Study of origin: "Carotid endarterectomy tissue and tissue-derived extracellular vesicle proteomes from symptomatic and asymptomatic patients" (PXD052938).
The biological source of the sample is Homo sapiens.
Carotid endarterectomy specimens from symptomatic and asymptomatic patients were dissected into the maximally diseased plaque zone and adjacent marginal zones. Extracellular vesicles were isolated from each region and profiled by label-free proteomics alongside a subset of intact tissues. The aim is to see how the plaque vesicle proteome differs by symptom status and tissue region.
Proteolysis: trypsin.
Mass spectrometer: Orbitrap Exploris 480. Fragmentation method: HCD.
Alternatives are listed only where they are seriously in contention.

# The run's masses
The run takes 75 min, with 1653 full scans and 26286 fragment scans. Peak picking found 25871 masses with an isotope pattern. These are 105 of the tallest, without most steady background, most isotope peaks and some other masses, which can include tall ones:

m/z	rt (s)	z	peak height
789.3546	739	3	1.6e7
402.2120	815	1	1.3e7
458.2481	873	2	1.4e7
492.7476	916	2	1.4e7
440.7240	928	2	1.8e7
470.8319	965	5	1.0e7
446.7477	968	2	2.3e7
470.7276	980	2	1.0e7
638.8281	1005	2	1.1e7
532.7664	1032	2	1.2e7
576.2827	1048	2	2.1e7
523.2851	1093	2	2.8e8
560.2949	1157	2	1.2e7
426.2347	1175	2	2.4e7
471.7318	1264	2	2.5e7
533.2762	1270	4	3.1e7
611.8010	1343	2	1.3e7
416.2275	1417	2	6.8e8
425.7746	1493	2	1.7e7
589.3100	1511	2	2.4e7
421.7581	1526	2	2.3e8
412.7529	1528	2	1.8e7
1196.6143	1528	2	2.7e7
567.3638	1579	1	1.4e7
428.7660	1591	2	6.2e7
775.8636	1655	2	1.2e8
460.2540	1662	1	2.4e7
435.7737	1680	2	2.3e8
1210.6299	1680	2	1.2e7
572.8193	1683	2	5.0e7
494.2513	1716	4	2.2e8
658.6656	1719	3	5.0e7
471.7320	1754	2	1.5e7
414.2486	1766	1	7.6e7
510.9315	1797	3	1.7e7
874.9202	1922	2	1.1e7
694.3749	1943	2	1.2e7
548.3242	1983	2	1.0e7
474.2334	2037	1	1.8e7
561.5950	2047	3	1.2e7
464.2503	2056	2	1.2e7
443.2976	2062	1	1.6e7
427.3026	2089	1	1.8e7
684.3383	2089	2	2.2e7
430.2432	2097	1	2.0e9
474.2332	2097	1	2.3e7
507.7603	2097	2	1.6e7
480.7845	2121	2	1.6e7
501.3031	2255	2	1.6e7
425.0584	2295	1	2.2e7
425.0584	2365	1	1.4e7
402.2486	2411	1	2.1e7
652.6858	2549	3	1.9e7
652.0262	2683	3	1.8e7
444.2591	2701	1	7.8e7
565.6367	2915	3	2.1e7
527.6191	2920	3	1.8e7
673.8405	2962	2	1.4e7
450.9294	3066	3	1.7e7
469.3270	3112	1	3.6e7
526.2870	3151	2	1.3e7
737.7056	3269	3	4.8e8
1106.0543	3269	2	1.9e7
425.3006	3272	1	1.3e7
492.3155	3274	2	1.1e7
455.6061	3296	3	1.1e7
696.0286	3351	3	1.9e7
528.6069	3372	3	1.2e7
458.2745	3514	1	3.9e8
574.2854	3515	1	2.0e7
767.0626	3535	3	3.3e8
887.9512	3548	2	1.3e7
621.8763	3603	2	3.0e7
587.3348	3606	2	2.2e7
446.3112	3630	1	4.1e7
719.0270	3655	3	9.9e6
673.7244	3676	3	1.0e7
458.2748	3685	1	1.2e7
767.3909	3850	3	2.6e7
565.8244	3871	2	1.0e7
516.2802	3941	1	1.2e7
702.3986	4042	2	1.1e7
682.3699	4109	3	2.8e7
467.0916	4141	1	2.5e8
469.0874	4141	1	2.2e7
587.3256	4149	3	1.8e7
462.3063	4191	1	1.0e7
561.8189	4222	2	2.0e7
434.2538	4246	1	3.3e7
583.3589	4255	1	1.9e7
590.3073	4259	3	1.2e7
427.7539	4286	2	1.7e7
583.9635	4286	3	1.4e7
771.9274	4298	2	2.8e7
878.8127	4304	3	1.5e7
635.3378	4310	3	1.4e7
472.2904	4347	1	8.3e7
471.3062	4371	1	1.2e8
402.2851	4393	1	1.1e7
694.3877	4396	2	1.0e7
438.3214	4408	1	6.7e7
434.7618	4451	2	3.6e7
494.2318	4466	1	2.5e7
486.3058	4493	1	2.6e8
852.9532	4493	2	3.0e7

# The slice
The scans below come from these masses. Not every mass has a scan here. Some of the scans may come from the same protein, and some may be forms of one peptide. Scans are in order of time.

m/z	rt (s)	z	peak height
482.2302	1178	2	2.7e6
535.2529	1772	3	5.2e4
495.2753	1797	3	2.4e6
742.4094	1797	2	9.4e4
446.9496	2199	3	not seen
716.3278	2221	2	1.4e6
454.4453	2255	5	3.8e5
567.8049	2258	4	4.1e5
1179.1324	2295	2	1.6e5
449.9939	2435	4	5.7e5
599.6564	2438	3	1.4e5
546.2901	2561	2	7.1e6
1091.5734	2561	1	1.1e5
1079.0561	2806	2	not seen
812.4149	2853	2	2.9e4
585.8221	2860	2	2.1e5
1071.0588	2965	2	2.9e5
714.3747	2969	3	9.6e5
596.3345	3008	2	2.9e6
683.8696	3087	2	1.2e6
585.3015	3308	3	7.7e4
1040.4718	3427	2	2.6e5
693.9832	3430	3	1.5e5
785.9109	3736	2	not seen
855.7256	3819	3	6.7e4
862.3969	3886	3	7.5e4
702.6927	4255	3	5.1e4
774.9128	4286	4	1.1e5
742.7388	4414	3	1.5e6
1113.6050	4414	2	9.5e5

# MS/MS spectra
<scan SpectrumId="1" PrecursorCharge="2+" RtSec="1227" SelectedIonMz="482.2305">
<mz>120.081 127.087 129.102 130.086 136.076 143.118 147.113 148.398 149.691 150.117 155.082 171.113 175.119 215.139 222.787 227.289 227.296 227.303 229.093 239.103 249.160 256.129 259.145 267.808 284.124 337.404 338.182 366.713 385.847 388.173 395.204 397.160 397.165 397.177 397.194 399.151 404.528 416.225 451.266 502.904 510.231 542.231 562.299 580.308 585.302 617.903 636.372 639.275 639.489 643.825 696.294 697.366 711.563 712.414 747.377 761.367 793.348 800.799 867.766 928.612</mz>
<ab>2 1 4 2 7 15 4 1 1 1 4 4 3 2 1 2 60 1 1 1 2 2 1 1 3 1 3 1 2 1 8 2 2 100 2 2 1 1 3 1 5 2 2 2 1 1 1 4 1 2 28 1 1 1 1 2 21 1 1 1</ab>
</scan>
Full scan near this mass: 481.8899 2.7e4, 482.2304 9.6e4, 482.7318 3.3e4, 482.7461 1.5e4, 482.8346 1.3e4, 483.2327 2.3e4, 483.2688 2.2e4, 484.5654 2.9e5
Candidate: GIPGEDGYR [0.99]
What each peak is: 175.119 -> y1 +R; 338.182 -> y2 +Y; 395.204 -> y3 +G; 510.231 -> y4 +D; 639.275 -> y5 +E; 696.294 -> y6 +G; 793.348 -> y7 +P; 397.177 -> y7^2+; 171.113 -> b2 +GI; 388.173 -> y7-H2O^2+; 143.118 -> a2; 127.087 -> internal PG-CO; 155.082 -> internal PG; 284.124 -> internal PGE; 399.151 -> internal PGED; 136.076 -> imm(Y)

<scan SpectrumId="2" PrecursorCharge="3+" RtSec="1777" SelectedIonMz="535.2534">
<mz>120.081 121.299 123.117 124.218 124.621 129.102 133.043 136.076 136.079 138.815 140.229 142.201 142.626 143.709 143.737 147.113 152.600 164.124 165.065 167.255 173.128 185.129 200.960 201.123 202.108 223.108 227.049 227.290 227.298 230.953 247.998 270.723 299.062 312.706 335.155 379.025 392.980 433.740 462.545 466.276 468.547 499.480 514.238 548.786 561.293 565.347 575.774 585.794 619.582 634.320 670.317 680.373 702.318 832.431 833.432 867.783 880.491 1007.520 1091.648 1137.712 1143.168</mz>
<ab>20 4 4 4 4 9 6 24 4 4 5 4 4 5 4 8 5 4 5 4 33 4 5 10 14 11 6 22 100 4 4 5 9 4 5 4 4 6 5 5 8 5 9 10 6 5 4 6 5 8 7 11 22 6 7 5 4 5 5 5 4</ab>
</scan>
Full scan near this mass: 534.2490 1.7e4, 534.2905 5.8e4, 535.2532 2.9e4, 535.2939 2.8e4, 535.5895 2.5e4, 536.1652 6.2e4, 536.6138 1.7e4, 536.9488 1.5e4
Candidate: SLC(+57.02)M(+15.99)DTSLDVYRK [0.99]
What each peak is: 147.113 -> y1 +K; 466.276 -> y3 +YR; 565.347 -> y4 +V; 680.373 -> y5 +D; 880.491 -> y7 +SL; 548.786 -> y9^2+ +DT; 702.318 -> y11^2+ +C(+57.02)M(+15.99); 468.547 -> y11^3+; 201.123 -> b2 +SL; 129.102 -> y1-H2O; 670.317 -> y11-CH4SO^2+; 173.128 -> a2; 133.043 -> imm(C(cam)); 136.076 -> imm(Y)

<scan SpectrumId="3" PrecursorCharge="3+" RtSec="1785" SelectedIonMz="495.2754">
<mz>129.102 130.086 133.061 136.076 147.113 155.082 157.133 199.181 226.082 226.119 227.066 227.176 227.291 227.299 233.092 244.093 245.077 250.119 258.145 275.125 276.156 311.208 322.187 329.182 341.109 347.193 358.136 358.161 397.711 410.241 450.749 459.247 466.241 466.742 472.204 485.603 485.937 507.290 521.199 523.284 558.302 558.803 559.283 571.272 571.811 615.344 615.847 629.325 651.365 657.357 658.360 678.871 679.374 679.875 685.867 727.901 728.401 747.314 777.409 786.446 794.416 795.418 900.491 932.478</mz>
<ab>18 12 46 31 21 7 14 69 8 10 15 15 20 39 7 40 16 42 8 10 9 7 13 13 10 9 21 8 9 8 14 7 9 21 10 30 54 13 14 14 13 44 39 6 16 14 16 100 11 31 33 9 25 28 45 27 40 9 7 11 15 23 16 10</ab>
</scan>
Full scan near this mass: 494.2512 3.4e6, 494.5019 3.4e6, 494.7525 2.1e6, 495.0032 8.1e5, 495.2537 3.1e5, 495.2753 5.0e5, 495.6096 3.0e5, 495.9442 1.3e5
Candidate: IIDELNVKPEGTR [0.99]
What each peak is: 559.283 -> y5; 786.446 -> y7 +VK; 900.491 -> y8 +N; 450.749 -> y8^2+; 507.290 -> y9^2+ +L; 571.811 -> y10^2+ +E; 629.325 -> y11^2+ +D; 685.867 -> y12^2+ +I; 227.176 -> b2 +II; 199.181 -> a2; 358.161 -> internal IDE; 472.204 -> internal DELN
Probably mixed in: DQNYPGAIAIHHPNVAEK (4+, m/z 494.25): 147.113 -> y1; 244.093 -> b2; 276.156 -> y2; 347.193 -> y3; 358.136 -> b3; 521.199 -> b4; 657.357 -> y6; 794.416 -> y7

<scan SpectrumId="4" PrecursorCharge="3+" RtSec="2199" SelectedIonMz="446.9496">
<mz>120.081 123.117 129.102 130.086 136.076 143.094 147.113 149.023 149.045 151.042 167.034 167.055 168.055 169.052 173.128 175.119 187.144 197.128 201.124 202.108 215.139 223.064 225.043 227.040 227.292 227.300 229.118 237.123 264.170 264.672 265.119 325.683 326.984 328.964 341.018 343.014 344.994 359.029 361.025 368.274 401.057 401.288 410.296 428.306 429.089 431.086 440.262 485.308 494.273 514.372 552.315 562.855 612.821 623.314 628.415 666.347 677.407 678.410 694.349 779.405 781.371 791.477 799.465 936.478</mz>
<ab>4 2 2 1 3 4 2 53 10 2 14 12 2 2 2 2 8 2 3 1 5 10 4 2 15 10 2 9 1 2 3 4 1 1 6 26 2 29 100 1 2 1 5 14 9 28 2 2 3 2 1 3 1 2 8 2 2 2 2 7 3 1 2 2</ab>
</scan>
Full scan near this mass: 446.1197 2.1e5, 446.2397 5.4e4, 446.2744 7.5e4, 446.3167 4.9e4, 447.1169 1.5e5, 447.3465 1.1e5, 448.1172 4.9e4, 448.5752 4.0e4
Candidate: LTLIVEGKPQIK [0.40]
What each peak is: 147.113 -> y1 +K; 485.308 -> y4 +PQI; 799.465 -> y7 +EGK; 562.855 -> y10^2+ +LIV; 215.139 -> b2 +LT; 129.102 -> y1-H2O; 130.086 -> y1-NH3; 197.128 -> b2-H2O; 187.144 -> a2

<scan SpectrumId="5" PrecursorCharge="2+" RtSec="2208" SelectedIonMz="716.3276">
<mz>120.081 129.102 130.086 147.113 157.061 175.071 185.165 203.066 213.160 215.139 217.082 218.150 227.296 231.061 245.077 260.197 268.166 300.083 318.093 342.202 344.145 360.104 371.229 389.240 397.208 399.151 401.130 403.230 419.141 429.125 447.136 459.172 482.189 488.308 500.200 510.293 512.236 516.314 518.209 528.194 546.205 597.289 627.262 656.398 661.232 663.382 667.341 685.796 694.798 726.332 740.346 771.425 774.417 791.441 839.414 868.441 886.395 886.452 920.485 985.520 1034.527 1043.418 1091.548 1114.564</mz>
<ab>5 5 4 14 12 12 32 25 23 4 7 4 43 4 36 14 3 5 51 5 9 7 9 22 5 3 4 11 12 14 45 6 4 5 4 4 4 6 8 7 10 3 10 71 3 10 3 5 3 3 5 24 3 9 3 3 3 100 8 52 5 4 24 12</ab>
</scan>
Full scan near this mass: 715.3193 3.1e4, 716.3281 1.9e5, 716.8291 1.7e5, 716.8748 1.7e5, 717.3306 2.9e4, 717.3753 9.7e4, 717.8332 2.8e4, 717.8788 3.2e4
Candidate: SDDEVDDPAVELK [0.99]
What each peak is: 147.113 -> y1 +K; 260.197 -> y2 +L; 389.240 -> y3 +E; 488.308 -> y4 +V; 656.398 -> y6 +PA; 771.425 -> y7 +D; 886.452 -> y8 +D; 985.520 -> y9 +V; 1114.564 -> y10 +E; 203.066 -> b2 +SD; 318.093 -> b3 +D; 447.136 -> b4 +E; 546.205 -> b5 +V; 661.232 -> b6 +D; 1043.418 -> b10; 129.102 -> y1-H2O; 130.086 -> y1-NH3; 371.229 -> y3-H2O; 868.441 -> y8-H2O; 300.083 -> b3-H2O; 429.125 -> b4-H2O; 528.194 -> b5-H2O; 175.071 -> a2; 419.141 -> a4; 518.209 -> a5; 217.082 -> internal DE-CO; 231.061 -> internal DD; 245.077 -> internal DE; 268.166 -> internal PAV; 344.145 -> internal DEV; 360.104 -> internal DDE; 397.208 -> internal PAVE; 399.151 -> internal DDPA; 459.172 -> internal DDEV; 510.293 -> internal PAVEL
Probably mixed in: VLEGNEQFINAAK (2+, m/z 716.88): 213.160 -> b2; 218.150 -> y2; 342.202 -> b3; 403.230 -> y4; 516.314 -> y5; 663.382 -> y6; 791.441 -> y7; 920.485 -> y8; 1034.527 -> y9; 1091.548 -> y10

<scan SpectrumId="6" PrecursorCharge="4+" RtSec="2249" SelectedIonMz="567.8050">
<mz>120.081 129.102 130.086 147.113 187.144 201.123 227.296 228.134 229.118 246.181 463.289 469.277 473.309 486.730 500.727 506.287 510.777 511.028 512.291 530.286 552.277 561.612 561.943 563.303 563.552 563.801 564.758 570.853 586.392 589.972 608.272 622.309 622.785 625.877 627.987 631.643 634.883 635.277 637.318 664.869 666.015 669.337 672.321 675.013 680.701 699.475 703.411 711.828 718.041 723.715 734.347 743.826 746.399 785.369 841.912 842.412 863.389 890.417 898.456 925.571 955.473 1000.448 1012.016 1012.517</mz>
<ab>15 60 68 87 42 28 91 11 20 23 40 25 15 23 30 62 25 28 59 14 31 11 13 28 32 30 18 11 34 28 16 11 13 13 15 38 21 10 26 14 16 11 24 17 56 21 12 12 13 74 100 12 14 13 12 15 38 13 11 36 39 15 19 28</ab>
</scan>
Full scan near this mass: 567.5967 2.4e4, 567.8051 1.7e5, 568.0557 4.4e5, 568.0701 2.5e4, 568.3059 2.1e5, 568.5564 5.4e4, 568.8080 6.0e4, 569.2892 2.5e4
Candidate: VESRFDEHQSKPEILNLVK [0.99]
What each peak is: 147.113 -> y1 +K; 246.181 -> y2 +V; 473.309 -> y4 +NL; 586.392 -> y5 +L; 699.475 -> y6 +I; 925.571 -> y8 +PE; 463.289 -> y8^2+; 570.853 -> y10^2+ +SK; 634.883 -> y11^2+ +Q; 703.411 -> y12^2+ +H; 469.277 -> y12^3+; 512.291 -> y13^3+ +E; 680.701 -> y17^3+; 510.777 -> y17^4+; 723.715 -> y18^3+ +E; 229.118 -> b2 +VE; 734.347 -> b6; 863.389 -> b7 +E; 1000.448 -> b8 +H; 500.727 -> b8^2+; 564.758 -> b9^2+ +Q; 608.272 -> b10^2+ +S; 672.321 -> b11^2+ +K; 785.369 -> b13^2+ +PE; 841.912 -> b14^2+ +I; 561.612 -> b14^3+; 898.456 -> b15^2+ +L; 955.473 -> b16^2+ +N; 637.318 -> b16^3+; 1012.016 -> b17^2+ +L; 675.013 -> b17^3+; 129.102 -> y1-H2O; 130.086 -> y1-NH3; 625.877 -> y11-H2O^2+; 201.123 -> a2; 563.303 -> parent-H2O^4+; 563.552 -> parent-NH3^4+; 228.134 -> internal LN; 120.081 -> imm(F); 511.028 -> y17^4+ isotope; 561.943 -> b14^3+ isotope; 563.801 -> parent-NH3^4+ isotope; 842.412 -> b14^2+ isotope; 1012.517 -> b17^2+ isotope

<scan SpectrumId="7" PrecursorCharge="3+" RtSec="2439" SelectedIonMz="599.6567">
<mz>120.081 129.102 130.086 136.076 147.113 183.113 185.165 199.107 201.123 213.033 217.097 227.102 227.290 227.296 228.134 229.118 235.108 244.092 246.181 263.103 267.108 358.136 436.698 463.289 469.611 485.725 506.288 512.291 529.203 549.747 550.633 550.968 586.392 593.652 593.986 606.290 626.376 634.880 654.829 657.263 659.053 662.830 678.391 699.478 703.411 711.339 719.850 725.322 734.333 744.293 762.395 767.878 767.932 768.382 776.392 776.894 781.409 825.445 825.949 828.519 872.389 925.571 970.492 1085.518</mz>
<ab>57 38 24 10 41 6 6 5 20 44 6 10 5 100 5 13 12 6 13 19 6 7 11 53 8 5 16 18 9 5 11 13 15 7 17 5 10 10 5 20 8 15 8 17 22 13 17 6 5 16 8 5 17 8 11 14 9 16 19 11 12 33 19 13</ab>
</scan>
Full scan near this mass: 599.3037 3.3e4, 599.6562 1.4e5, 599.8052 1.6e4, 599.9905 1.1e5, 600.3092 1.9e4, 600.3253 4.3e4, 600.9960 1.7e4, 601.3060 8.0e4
Relative to scan 6, this peptide measures about 471.24 Da lighter. The peaks in common include that scan's y2, y5, y6, y8, y8^2+, y11^2+, y12^2+ and y13^3+. Moved by the same mass, divided by the ion's charge: that scan's b6 to 263.103 (b2 here), b8 to 529.203 (b4 here), b11^2+ to 436.698 (b7^2+ here), b13^2+ to 549.747 (b9^2+ here), b14^2+ to 606.290 (b10^2+ here).
Candidate: FDEHQSKPEILNLVK [0.99]
What each peak is: 147.113 -> y1 +K; 246.181 -> y2 +V; 586.392 -> y5 +LNL; 699.478 -> y6 +I; 828.519 -> y7 +E; 925.571 -> y8 +P; 463.289 -> y8^2+; 634.880 -> y11^2+ +QSK; 703.411 -> y12^2+ +H; 767.932 -> y13^2+ +E; 512.291 -> y13^3+; 825.445 -> y14^2+ +D; 550.633 -> y14^3+; 263.103 -> b2 +FD; 529.203 -> b4 +EH; 657.263 -> b5 +Q; 744.293 -> b6 +S; 872.389 -> b7 +K; 436.698 -> b7^2+; 549.747 -> b9^2+ +PE; 606.290 -> b10^2+ +I; 662.830 -> b11^2+ +L; 719.850 -> b12^2+ +N; 776.392 -> b13^2+ +L; 129.102 -> y1-H2O; 130.086 -> y1-NH3; 711.339 -> b12-NH3^2+; 767.878 -> b13-NH3^2+; 235.108 -> a2; 593.652 -> parent-H2O^3+; 593.986 -> parent-NH3^3+; 199.107 -> internal PE-CO; 227.102 -> internal PE; 228.134 -> internal LN; 267.108 -> internal EH; 120.081 -> imm(F); 550.968 -> y14^3+ isotope; 768.382 -> b13-NH3^2+ isotope; 776.894 -> b13^2+ isotope; 825.949 -> y14^2+ isotope

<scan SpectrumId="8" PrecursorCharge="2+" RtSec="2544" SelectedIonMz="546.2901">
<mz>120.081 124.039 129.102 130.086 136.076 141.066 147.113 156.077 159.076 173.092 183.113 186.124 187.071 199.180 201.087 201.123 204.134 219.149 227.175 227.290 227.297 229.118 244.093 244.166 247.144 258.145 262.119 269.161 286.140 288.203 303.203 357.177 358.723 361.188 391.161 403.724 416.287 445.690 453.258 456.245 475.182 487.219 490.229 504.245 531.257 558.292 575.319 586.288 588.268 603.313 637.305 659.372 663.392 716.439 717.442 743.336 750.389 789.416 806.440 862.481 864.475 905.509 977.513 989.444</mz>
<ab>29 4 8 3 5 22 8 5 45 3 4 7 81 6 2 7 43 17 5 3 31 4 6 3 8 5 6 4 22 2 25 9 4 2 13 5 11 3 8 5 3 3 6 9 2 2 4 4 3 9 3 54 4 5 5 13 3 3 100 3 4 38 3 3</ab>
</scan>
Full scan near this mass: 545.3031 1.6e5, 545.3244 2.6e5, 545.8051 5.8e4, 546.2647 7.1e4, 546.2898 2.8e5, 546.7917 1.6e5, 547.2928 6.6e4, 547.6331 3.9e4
Candidate: GEVFNELVGK [0.99]
What each peak is: 147.113 -> y1 +K; 204.134 -> y2 +G; 303.203 -> y3 +V; 416.287 -> y4 +L; 659.372 -> y6 +NE; 806.440 -> y7 +F; 403.724 -> y7^2+; 905.509 -> y8 +V; 453.258 -> y8^2+; 187.071 -> b2 +GE; 286.140 -> b3 +V; 129.102 -> y1-H2O; 130.086 -> y1-NH3; 186.124 -> y2-H2O; 789.416 -> y7-NH3; 159.076 -> a2; 258.145 -> a3; 201.123 -> internal EV-CO; 219.149 -> internal VF-CO; 229.118 -> internal EV; 244.093 -> internal NE; 247.144 -> internal VF; 262.119 -> internal FN; 357.177 -> internal NEL; 361.188 -> internal VFN; 391.161 -> internal FNE; 456.245 -> internal NELV; 490.229 -> internal EVFN; 504.245 -> internal FNEL; 120.081 -> imm(F)

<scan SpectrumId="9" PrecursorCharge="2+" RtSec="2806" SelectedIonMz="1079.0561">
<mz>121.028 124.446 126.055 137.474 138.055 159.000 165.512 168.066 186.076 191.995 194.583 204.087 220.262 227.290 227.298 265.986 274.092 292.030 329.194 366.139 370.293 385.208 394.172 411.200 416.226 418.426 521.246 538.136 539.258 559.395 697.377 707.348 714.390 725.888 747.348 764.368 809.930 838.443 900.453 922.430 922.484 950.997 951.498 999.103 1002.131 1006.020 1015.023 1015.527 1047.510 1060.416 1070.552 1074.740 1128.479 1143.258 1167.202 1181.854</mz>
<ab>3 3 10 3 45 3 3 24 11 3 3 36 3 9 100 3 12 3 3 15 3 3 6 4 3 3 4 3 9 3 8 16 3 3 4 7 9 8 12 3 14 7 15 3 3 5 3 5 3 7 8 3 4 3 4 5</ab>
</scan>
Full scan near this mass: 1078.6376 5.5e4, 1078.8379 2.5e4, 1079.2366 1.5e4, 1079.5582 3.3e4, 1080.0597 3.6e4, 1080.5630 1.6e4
Candidate: GAQGPAGPAGPP(+15.99)GLIGEQGISGPR [0.70]
What each peak is: 329.194 -> y3 +GPR; 416.226 -> y4 +S; 714.390 -> y7 +QGI; 900.453 -> y9 +GE; 697.377 -> y14^2+; 725.888 -> y15^2+ +G; 809.930 -> y17^2+ +PA; 838.443 -> y18^2+ +G; 922.484 -> y20^2+ +PA; 950.997 -> y21^2+ +G; 1015.023 -> y22^2+ +Q; 411.200 -> b5; 539.258 -> b7 +AG; 707.348 -> b9 +PA; 764.368 -> b10 +G; 1006.020 -> y22-H2O^2+; 394.172 -> b5-NH3; 521.246 -> b7-H2O; 747.348 -> b10-NH3; 1070.552 -> parent-NH3^2+; 951.498 -> y21^2+ isotope; 1015.527 -> y22^2+ isotope

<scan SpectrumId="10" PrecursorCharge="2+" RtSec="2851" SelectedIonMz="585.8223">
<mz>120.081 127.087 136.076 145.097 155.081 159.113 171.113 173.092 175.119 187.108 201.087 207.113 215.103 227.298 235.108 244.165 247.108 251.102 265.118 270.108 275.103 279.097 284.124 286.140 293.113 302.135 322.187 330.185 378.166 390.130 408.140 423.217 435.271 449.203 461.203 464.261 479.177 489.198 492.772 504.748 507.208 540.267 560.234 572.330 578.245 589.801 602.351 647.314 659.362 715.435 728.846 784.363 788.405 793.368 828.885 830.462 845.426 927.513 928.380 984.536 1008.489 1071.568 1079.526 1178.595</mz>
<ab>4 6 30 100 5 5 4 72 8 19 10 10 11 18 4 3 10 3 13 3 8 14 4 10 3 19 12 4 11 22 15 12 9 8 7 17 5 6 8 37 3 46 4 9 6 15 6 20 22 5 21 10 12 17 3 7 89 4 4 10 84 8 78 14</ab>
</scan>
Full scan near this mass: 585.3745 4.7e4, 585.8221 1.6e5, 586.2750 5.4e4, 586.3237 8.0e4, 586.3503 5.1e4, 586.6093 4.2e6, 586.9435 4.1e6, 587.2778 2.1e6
Candidate: VSGPDLDLNLK [0.90]
What each peak is: 602.351 -> y5; 715.435 -> y6 +L; 830.462 -> y7 +D; 927.513 -> y8 +P; 464.261 -> y8^2+; 984.536 -> y9 +G; 492.772 -> y9^2+; 1071.568 -> y10 +S; 187.108 -> b2 +VS; 159.113 -> a2
Probably mixed in: TAEYDVAYGESHLFR (3+, m/z 586.61): 173.092 -> b2; 175.119 -> y1; 302.135 -> b3; 322.187 -> y2; 435.271 -> y3; 572.330 -> y4; 659.362 -> y5; 788.405 -> y6; 845.426 -> y7; 1008.489 -> y8; 1079.526 -> y9; 1178.595 -> y10

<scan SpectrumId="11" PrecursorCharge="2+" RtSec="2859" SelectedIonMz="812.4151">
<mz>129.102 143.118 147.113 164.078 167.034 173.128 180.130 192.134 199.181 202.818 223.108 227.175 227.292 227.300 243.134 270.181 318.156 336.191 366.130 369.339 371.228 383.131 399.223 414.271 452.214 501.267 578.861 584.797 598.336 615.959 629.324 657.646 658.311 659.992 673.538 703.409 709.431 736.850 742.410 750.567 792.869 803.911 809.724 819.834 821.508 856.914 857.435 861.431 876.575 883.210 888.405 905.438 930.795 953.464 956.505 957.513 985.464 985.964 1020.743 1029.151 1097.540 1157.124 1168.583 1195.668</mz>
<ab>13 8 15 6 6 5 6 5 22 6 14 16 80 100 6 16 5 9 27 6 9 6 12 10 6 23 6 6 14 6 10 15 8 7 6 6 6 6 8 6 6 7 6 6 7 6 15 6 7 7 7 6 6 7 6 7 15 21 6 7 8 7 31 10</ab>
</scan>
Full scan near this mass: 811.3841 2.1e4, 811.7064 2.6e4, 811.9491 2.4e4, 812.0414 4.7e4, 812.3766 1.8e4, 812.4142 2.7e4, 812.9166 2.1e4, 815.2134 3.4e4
Candidate: VGLEGPDVDLQGPEAK [0.99]
What each peak is: 147.113 -> y1 +K; 501.267 -> y5; 629.324 -> y6 +Q; 742.410 -> y7 +L; 857.435 -> y8 +D; 956.505 -> y9 +V; 1168.583 -> y11 +PD; 584.797 -> y11^2+; 270.181 -> b3 +VGL; 399.223 -> b4 +E; 129.102 -> a2; 371.228 -> a4; 957.513 -> y9 isotope

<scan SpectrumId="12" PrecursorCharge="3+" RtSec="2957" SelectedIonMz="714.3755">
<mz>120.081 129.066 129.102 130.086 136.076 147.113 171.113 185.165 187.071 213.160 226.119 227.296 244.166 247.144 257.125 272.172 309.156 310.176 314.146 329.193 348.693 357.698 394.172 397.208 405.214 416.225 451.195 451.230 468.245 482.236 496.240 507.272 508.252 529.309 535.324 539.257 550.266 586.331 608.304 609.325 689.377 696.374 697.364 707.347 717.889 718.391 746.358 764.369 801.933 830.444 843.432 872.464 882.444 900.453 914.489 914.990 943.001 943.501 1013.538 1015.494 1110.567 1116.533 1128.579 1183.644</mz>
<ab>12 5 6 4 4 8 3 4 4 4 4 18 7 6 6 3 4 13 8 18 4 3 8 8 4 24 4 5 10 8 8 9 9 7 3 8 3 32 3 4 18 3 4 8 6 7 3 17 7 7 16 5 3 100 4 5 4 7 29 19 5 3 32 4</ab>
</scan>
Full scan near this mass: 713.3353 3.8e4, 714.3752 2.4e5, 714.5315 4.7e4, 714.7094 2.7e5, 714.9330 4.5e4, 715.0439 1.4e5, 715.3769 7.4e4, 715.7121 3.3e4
Candidate: GAQGPAGPAGPPGLIGEQGISGPR [0.99]
What each peak is: 272.172 -> y2 +PR; 329.193 -> y3 +G; 416.225 -> y4 +S; 529.309 -> y5 +I; 586.331 -> y6 +G; 357.698 -> y7^2+ +Q; 843.432 -> y8 +E; 900.453 -> y9 +G; 1013.538 -> y10 +I; 507.272 -> y10^2+; 1183.644 -> y12 +GL; 689.377 -> y14^2+ +PP; 717.889 -> y15^2+ +G; 801.933 -> y17^2+ +PA; 830.444 -> y18^2+ +G; 914.489 -> y20^2+ +PA; 943.001 -> y21^2+ +G; 129.066 -> b2 +GA; 257.125 -> b3 +Q; 314.146 -> b4 +G; 482.236 -> b6 +PA; 539.257 -> b7 +G; 707.347 -> b9 +PA; 764.369 -> b10 +G; 1015.494 -> b13 +PPG; 1128.579 -> b14 +L; 696.374 -> y7-H2O; 697.364 -> y7-NH3; 348.693 -> y7-H2O^2+; 882.444 -> y9-H2O; 394.172 -> b5-NH3; 746.358 -> b10-H2O; 1110.567 -> b14-H2O; 171.113 -> internal GL; 187.071 -> internal GE; 226.119 -> internal GPA; 309.156 -> internal GPPG; 451.230 -> internal PAGPAG; 535.324 -> internal PPGLIG; 718.391 -> y15^2+ isotope; 914.990 -> y20^2+ isotope; 943.501 -> y21^2+ isotope

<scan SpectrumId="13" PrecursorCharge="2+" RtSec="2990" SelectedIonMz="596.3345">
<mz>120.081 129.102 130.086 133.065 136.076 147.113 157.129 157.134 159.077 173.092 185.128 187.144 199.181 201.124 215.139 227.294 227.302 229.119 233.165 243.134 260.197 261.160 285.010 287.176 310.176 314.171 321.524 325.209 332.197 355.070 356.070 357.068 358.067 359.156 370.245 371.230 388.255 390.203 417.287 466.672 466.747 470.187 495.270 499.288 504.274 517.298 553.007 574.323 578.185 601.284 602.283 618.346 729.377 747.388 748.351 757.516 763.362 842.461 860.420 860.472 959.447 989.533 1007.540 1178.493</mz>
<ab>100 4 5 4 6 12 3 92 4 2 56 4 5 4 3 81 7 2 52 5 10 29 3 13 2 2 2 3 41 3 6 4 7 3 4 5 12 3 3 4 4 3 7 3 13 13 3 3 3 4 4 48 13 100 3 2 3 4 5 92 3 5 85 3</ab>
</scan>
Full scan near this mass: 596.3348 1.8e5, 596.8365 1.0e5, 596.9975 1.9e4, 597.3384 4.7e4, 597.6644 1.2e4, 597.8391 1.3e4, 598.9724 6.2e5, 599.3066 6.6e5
Candidate: ALFLETEQLK [0.99]
What each peak is: 147.113 -> y1 +K; 260.197 -> y2 +L; 388.255 -> y3 +Q; 517.298 -> y4 +E; 618.346 -> y5 +T; 747.388 -> y6 +E; 860.472 -> y7 +L; 1007.540 -> y8 +F; 504.274 -> y8^2+; 185.128 -> b2 +AL; 332.197 -> b3 +F; 574.323 -> b5 +LE; 129.102 -> y1-H2O; 130.086 -> y1-NH3; 370.245 -> y3-H2O; 371.230 -> y3-NH3; 499.288 -> y4-H2O; 729.377 -> y6-H2O; 842.461 -> y7-H2O; 989.533 -> y8-H2O; 495.270 -> y8-H2O^2+; 157.134 -> a2; 215.139 -> internal LE-CO; 233.165 -> internal LF-CO; 243.134 -> internal LE; 261.160 -> internal LF; 359.156 -> internal TEQ; 390.203 -> internal FLE; 120.081 -> imm(F)

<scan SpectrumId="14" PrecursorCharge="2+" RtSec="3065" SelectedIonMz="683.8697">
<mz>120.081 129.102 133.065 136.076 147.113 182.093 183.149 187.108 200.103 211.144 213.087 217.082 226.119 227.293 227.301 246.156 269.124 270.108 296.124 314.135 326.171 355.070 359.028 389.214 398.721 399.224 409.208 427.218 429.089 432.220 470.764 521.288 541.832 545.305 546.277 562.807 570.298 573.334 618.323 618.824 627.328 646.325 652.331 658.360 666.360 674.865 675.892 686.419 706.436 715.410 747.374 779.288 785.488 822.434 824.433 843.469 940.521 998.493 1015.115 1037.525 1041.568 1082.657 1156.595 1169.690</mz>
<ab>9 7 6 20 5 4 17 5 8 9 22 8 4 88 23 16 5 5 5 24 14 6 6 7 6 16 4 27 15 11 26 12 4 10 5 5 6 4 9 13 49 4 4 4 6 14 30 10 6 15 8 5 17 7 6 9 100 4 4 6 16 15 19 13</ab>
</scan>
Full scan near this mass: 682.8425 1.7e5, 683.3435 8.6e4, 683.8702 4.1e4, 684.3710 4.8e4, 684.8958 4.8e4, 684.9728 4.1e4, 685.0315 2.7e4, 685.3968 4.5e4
Candidate: LPDTPQGLLGEAR [0.99]
What each peak is: 246.156 -> y2 +AR; 432.220 -> y4 +GE; 545.305 -> y5 +L; 715.410 -> y7 +GL; 843.469 -> y8 +Q; 940.521 -> y9 +P; 470.764 -> y9^2+; 1041.568 -> y10 +T; 521.288 -> y10^2+; 1156.595 -> y11 +D; 627.328 -> y12^2+ +P; 211.144 -> b2 +LP; 326.171 -> b3 +D; 427.218 -> b4 +T; 652.331 -> b6 +PQ; 822.434 -> b8 +GL; 618.323 -> y12-H2O^2+; 409.208 -> b4-H2O; 183.149 -> a2; 399.224 -> a4; 674.865 -> parent-H2O^2+; 213.087 -> internal PD; 217.082 -> internal DT; 226.119 -> internal PQ; 296.124 -> internal PDT-H2O; 314.135 -> internal PDT; 618.824 -> y12-H2O^2+ isotope

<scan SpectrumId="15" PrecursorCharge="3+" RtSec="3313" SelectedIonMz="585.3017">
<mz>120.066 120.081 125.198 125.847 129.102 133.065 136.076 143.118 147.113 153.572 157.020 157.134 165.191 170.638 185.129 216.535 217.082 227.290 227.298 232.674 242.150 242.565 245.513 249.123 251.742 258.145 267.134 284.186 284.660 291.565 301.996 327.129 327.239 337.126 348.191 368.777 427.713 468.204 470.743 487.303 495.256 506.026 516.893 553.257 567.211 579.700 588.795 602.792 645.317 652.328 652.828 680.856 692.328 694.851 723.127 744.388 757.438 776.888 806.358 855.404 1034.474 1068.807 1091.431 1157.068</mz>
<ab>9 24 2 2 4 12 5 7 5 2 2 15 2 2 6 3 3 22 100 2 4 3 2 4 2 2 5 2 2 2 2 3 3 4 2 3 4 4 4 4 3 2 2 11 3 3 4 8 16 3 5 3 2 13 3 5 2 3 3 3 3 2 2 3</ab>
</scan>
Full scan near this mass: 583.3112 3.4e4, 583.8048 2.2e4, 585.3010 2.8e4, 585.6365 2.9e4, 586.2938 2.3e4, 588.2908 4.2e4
Candidate: ALGISPFHEHAEVVFT [0.90]
What each peak is: 120.066 -> y1 +T; 267.134 -> y2 +F; 185.129 -> b2 +AL; 242.150 -> b3 +G; 645.317 -> b12^2+; 694.851 -> b13^2+ +V; 744.388 -> b14^2+ +V; 249.123 -> y2-H2O; 348.191 -> y3-H2O; 157.134 -> a2; 258.145 -> internal GIS; 120.081 -> imm(F)

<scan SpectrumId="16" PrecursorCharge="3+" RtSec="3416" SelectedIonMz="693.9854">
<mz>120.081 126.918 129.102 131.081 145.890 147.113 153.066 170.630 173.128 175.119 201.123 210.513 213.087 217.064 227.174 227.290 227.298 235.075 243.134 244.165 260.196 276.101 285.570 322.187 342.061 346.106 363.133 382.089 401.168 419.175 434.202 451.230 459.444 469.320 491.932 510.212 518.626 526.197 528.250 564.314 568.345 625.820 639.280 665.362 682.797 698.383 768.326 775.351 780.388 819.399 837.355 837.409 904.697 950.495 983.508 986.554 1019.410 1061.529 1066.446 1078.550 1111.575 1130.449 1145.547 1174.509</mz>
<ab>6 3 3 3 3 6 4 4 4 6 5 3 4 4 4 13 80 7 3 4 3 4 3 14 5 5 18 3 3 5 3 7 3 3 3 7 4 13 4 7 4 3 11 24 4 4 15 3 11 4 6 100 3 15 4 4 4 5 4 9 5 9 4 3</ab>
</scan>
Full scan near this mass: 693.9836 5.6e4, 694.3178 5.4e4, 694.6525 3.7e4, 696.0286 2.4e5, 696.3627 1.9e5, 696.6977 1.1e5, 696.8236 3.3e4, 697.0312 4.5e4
Candidate: M(+15.99)SQYLESM(+15.99)QIGDTIEFR [0.99]
What each peak is: 175.119 -> y1 +R; 322.187 -> y2 +F; 451.230 -> y3 +E; 564.314 -> y4 +I; 665.362 -> y5 +T; 780.388 -> y6 +D; 837.409 -> y7 +G; 950.495 -> y8 +I; 1078.550 -> y9 +Q; 235.075 -> b2 +M(+15.99)S; 363.133 -> b3 +Q; 526.197 -> b4 +Y; 639.280 -> b5 +L; 768.326 -> b6 +E; 1130.449 -> b9 +SM(+15.99)Q; 434.202 -> y3-NH3; 819.399 -> y7-H2O; 1061.529 -> y9-NH3; 217.064 -> b2-H2O; 346.106 -> b3-NH3; 1066.446 -> b9-CH4SO; 243.134 -> internal LE; 276.101 -> internal M(+15.99)Q; 120.081 -> imm(F)

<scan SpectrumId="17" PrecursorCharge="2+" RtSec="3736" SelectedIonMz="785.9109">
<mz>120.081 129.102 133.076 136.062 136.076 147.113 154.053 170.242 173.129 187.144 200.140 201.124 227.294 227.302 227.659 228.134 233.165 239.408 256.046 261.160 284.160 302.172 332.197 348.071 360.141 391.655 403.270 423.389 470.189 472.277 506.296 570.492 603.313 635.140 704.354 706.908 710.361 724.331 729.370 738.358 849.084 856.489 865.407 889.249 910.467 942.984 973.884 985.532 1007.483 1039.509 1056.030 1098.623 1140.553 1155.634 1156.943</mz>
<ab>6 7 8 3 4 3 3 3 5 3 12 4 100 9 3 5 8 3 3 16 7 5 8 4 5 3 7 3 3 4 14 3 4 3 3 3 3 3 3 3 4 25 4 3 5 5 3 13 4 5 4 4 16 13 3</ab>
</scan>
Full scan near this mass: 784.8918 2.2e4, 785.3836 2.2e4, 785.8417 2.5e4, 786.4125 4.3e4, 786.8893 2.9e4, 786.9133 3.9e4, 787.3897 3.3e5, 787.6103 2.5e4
Candidate: IFAVTEEFQPVYK [0.99]
What each peak is: 147.113 -> y1 +K; 506.296 -> y4 +PVY; 910.467 -> y7 +EFQ; 1039.509 -> y8 +E; 1140.553 -> y9 +T; 729.370 -> y12^2+ +FAV; 261.160 -> b2 +IF; 332.197 -> b3 +A; 129.102 -> y1-H2O; 233.165 -> a2; 360.141 -> internal TEE; 120.081 -> imm(F); 136.076 -> imm(Y)

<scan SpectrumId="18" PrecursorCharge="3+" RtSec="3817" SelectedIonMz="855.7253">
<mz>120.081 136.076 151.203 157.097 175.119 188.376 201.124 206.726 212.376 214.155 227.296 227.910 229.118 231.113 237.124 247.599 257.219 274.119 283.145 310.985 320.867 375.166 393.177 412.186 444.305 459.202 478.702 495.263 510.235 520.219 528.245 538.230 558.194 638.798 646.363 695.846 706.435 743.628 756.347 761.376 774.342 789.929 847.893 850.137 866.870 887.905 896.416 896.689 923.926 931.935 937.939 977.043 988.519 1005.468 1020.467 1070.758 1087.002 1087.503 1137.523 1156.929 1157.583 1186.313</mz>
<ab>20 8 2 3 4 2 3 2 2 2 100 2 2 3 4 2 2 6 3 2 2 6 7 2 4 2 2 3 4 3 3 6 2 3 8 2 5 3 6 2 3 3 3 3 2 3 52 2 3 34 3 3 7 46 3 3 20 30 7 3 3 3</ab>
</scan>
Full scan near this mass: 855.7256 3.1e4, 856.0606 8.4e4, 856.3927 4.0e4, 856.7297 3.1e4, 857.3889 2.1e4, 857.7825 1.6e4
Candidate: GSFTYFAPSNEAW(+3.99)DNLDSDIRR [0.80]
What each peak is: 175.119 -> y1 +R; 444.305 -> y3 +IR; 646.363 -> y5 +SD; 988.519 -> y8 +NLD; 847.893 -> y14^2+; 896.416 -> y15^2+ +P; 931.935 -> y16^2+ +A; 1005.468 -> y17^2+ +F; 1087.002 -> y18^2+ +Y; 1137.523 -> y19^2+ +T; 393.177 -> b4; 774.342 -> b7 +YFA; 638.798 -> y10-NH3^2+; 887.905 -> y15-NH3^2+; 274.119 -> b3-H2O; 375.166 -> b4-H2O; 538.230 -> b5-H2O; 201.124 -> internal LD-CO; 229.118 -> internal LD; 412.186 -> internal FTY; 120.081 -> imm(F); 136.076 -> imm(Y); 1087.503 -> y18^2+ isotope

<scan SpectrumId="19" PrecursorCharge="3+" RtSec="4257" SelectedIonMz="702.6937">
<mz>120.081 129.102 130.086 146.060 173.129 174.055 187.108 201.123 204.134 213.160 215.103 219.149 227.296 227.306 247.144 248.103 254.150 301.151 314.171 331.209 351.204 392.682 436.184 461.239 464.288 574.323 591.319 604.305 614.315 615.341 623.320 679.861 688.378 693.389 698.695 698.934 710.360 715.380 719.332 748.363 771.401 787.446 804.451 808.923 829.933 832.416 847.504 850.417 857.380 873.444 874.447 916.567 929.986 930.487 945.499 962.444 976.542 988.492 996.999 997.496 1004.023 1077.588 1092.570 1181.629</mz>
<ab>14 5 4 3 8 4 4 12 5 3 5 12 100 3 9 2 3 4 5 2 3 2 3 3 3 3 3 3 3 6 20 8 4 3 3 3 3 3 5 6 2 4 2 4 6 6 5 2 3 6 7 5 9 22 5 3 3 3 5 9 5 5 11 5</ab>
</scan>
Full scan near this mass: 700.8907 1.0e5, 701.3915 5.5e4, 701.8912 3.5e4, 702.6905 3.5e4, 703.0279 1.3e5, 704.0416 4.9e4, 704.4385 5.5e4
Candidate: ISGW(+3.99)TQALPDM(+15.99)VVSHLFGK [0.80] / ISGW(+3.99)TQALP(+15.99)DMVVSHLFGK [0.10]
Positional isomers that this scan does not fully resolve.
What each peak is (best match): 204.134 -> y2 +GK; 351.204 -> y3 +F; 464.288 -> y4 +L; 688.378 -> y6 +SH; 787.446 -> y7 +V; 623.320 -> y11^2+; 679.861 -> y12^2+ +L; 715.380 -> y13^2+ +A; 829.933 -> y15^2+ +TQ; 996.999 -> y18^2+ +SGW(+3.99); 201.123 -> b2 +IS; 748.363 -> b7; 129.102 -> y1-H2O; 130.086 -> y1-NH3; 187.108 -> y2-NH3; 1181.629 -> y11-CH4SO; 591.319 -> y11-CH4SO^2+; 614.315 -> y11-H2O^2+; 988.492 -> y18-NH3^2+; 173.129 -> a2; 301.151 -> internal TQA; 436.184 -> internal SGW(+3.99)T; 120.081 -> imm(F); 997.496 -> y18^2+ isotope

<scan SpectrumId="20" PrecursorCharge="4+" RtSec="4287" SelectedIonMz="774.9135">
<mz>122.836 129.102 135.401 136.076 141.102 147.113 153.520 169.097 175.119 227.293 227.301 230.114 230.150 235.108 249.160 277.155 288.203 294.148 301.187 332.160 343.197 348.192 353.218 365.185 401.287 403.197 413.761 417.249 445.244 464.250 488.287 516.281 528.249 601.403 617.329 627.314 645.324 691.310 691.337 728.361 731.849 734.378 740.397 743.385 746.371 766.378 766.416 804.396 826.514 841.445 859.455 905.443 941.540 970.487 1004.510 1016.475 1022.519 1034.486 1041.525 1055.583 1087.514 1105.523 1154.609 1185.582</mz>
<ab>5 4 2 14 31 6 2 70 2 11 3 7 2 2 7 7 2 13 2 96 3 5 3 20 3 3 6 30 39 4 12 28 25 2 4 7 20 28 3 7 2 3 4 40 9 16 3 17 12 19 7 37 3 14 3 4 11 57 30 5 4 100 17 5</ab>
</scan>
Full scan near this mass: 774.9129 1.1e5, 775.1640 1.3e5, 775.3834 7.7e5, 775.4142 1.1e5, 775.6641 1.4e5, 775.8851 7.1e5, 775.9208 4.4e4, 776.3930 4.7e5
Candidate: TQILEW(+3.99)AAERGPITSAAELNDPQSILLR [0.30]
What each peak is: 175.119 -> y1 +R; 288.203 -> y2 +L; 401.287 -> y3 +L; 601.403 -> y5 +SI; 826.514 -> y7 +PQ; 413.761 -> y7^2+; 941.540 -> y8 +D; 1055.583 -> y9 +N; 230.114 -> b2 +TQ; 343.197 -> b3 +I; 1185.582 -> b10-NH3

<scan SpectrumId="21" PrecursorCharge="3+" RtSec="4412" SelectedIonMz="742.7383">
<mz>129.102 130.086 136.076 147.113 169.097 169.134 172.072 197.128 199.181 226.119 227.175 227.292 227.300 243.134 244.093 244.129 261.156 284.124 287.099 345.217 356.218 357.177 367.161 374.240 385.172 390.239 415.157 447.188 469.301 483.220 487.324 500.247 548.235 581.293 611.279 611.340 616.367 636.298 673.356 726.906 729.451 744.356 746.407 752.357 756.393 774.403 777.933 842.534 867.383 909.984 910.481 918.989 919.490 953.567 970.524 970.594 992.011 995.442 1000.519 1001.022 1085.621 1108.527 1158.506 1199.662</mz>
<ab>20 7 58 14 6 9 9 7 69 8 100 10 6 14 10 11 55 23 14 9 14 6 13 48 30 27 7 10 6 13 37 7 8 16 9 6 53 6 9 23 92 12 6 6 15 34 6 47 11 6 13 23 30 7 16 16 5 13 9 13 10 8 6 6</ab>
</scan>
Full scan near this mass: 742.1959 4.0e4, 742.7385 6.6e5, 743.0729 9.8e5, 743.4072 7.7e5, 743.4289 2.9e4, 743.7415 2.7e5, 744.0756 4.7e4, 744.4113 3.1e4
Candidate: LLYPADTPVGNDQLLEILNK [0.99]
What each peak is: 147.113 -> y1 +K; 261.156 -> y2 +N; 374.240 -> y3 +L; 487.324 -> y4 +I; 616.367 -> y5 +E; 729.451 -> y6 +L; 842.534 -> y7 +L; 970.594 -> y8 +Q; 1085.621 -> y9 +D; 1199.662 -> y10 +N; 726.906 -> y13^2+ +PVG; 918.989 -> y17^2+; 1000.519 -> y18^2+ +Y; 227.175 -> b2 +LL; 390.239 -> b3 +Y; 673.356 -> b6 +PAD; 774.403 -> b7 +T; 970.524 -> b9 +PV; 129.102 -> y1-H2O; 130.086 -> y1-NH3; 244.129 -> y2-NH3; 953.567 -> y8-NH3; 909.984 -> y17-H2O^2+; 910.481 -> y17-NH3^2+; 992.011 -> y18-NH3^2+; 756.393 -> b7-H2O; 199.181 -> a2; 746.407 -> a7; 169.097 -> internal PA; 169.134 -> internal PV-CO; 172.072 -> internal GN; 197.128 -> internal PV; 243.134 -> internal LE; 244.093 -> internal DQ; 284.124 -> internal PAD; 287.099 -> internal GND; 356.218 -> internal LLE; 357.177 -> internal DQL; 385.172 -> internal PADT; 415.157 -> internal GNDQ; 447.188 -> internal YPAD; 469.301 -> internal LLEI; 483.220 -> internal PVGND; 581.293 -> internal PADTPV; 611.279 -> internal PVGNDQ; 136.076 -> imm(Y); 919.490 -> y17^2+ isotope; 1001.022 -> y18^2+ isotope

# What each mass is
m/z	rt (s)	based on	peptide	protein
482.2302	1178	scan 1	GIPGEDGYR	COL6A3
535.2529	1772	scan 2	SLC(+57.02)M(+15.99)DTSLDVYRK	DHRS7
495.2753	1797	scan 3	IIDELNVKPEGTR	COL6A3
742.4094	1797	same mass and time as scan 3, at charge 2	IIDELNVKPEGTR	COL6A3
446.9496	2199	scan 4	LTLIVEGKPQIK (only a guess)	ALCAM, if the peptide is right
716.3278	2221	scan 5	SDDEVDDPAVELK	COL6A3
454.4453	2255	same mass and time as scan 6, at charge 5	VESRFDEHQSKPEILNLVK	COL6A3
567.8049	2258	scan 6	VESRFDEHQSKPEILNLVK	COL6A3
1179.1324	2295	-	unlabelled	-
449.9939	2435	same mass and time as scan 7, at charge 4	FDEHQSKPEILNLVK	COL6A3
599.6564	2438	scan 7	FDEHQSKPEILNLVK	COL6A3
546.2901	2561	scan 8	GEVFNELVGK	ITGB1
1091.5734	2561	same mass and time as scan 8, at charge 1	GEVFNELVGK	ITGB1
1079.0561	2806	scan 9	GAQGPAGPAGPP(+15.99)GLIGEQGISGPR (uncertain)	COL6A3, if the peptide is right
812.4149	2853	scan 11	VGLEGPDVDLQGPEAK	AHNAK
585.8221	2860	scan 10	VSGPDLDLNLK	AHNAK
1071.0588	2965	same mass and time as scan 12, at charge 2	GAQGPAGPAGPPGLIGEQGISGPR	COL6A3
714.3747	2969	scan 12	GAQGPAGPAGPPGLIGEQGISGPR	COL6A3
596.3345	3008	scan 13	ALFLETEQLK	ALCAM
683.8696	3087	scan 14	LPDTPQGLLGEAR	ENG
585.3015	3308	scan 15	ALGISPFHEHAEVVFT	TTR
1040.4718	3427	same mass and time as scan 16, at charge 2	M(+15.99)SQYLESM(+15.99)QIGDTIEFR	CYB5R3
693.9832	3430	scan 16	M(+15.99)SQYLESM(+15.99)QIGDTIEFR	CYB5R3
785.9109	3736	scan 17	IFAVTEEFQPVYK	ITGB1
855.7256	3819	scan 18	GSFTYFAPSNEAW(+3.99)DNLDSDIRR (uncertain)	POSTN, if the peptide is right
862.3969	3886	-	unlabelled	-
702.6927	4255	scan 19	ISGW(+3.99)TQALPDM(+15.99)VVSHLFGK (site uncertain)	NDRG1
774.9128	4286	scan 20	TQILEW(+3.99)AAERGPITSAAELNDPQSILLR (only a guess)	ENG, if the peptide is right
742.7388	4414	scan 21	LLYPADTPVGNDQLLEILNK	POSTN
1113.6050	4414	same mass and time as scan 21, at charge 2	LLYPADTPVGNDQLLEILNK	POSTN

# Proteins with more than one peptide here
- Scans 1, 3, 5, 6, 7 and 12: 6 peptides of Collagen alpha-3(VI) chain (COL6A3, P12111). These scans cover residues 862-874, 886-904, 1348-1360, 2053-2061 and 2228-2251 of its 3177 residues. Scan 9 may belong here too.
- Scans 8 and 17: 2 peptides of Integrin beta-1 (ITGB1, P05556). These scans cover residues 229-238 and 334-346 of its 798 residues.
- Scans 10 and 11: 2 peptides of Neuroblast differentiation-associated protein AHNAK (AHNAK, Q09666). These scans cover residues 5215-5230 and 5297-5307 of its 5890 residues.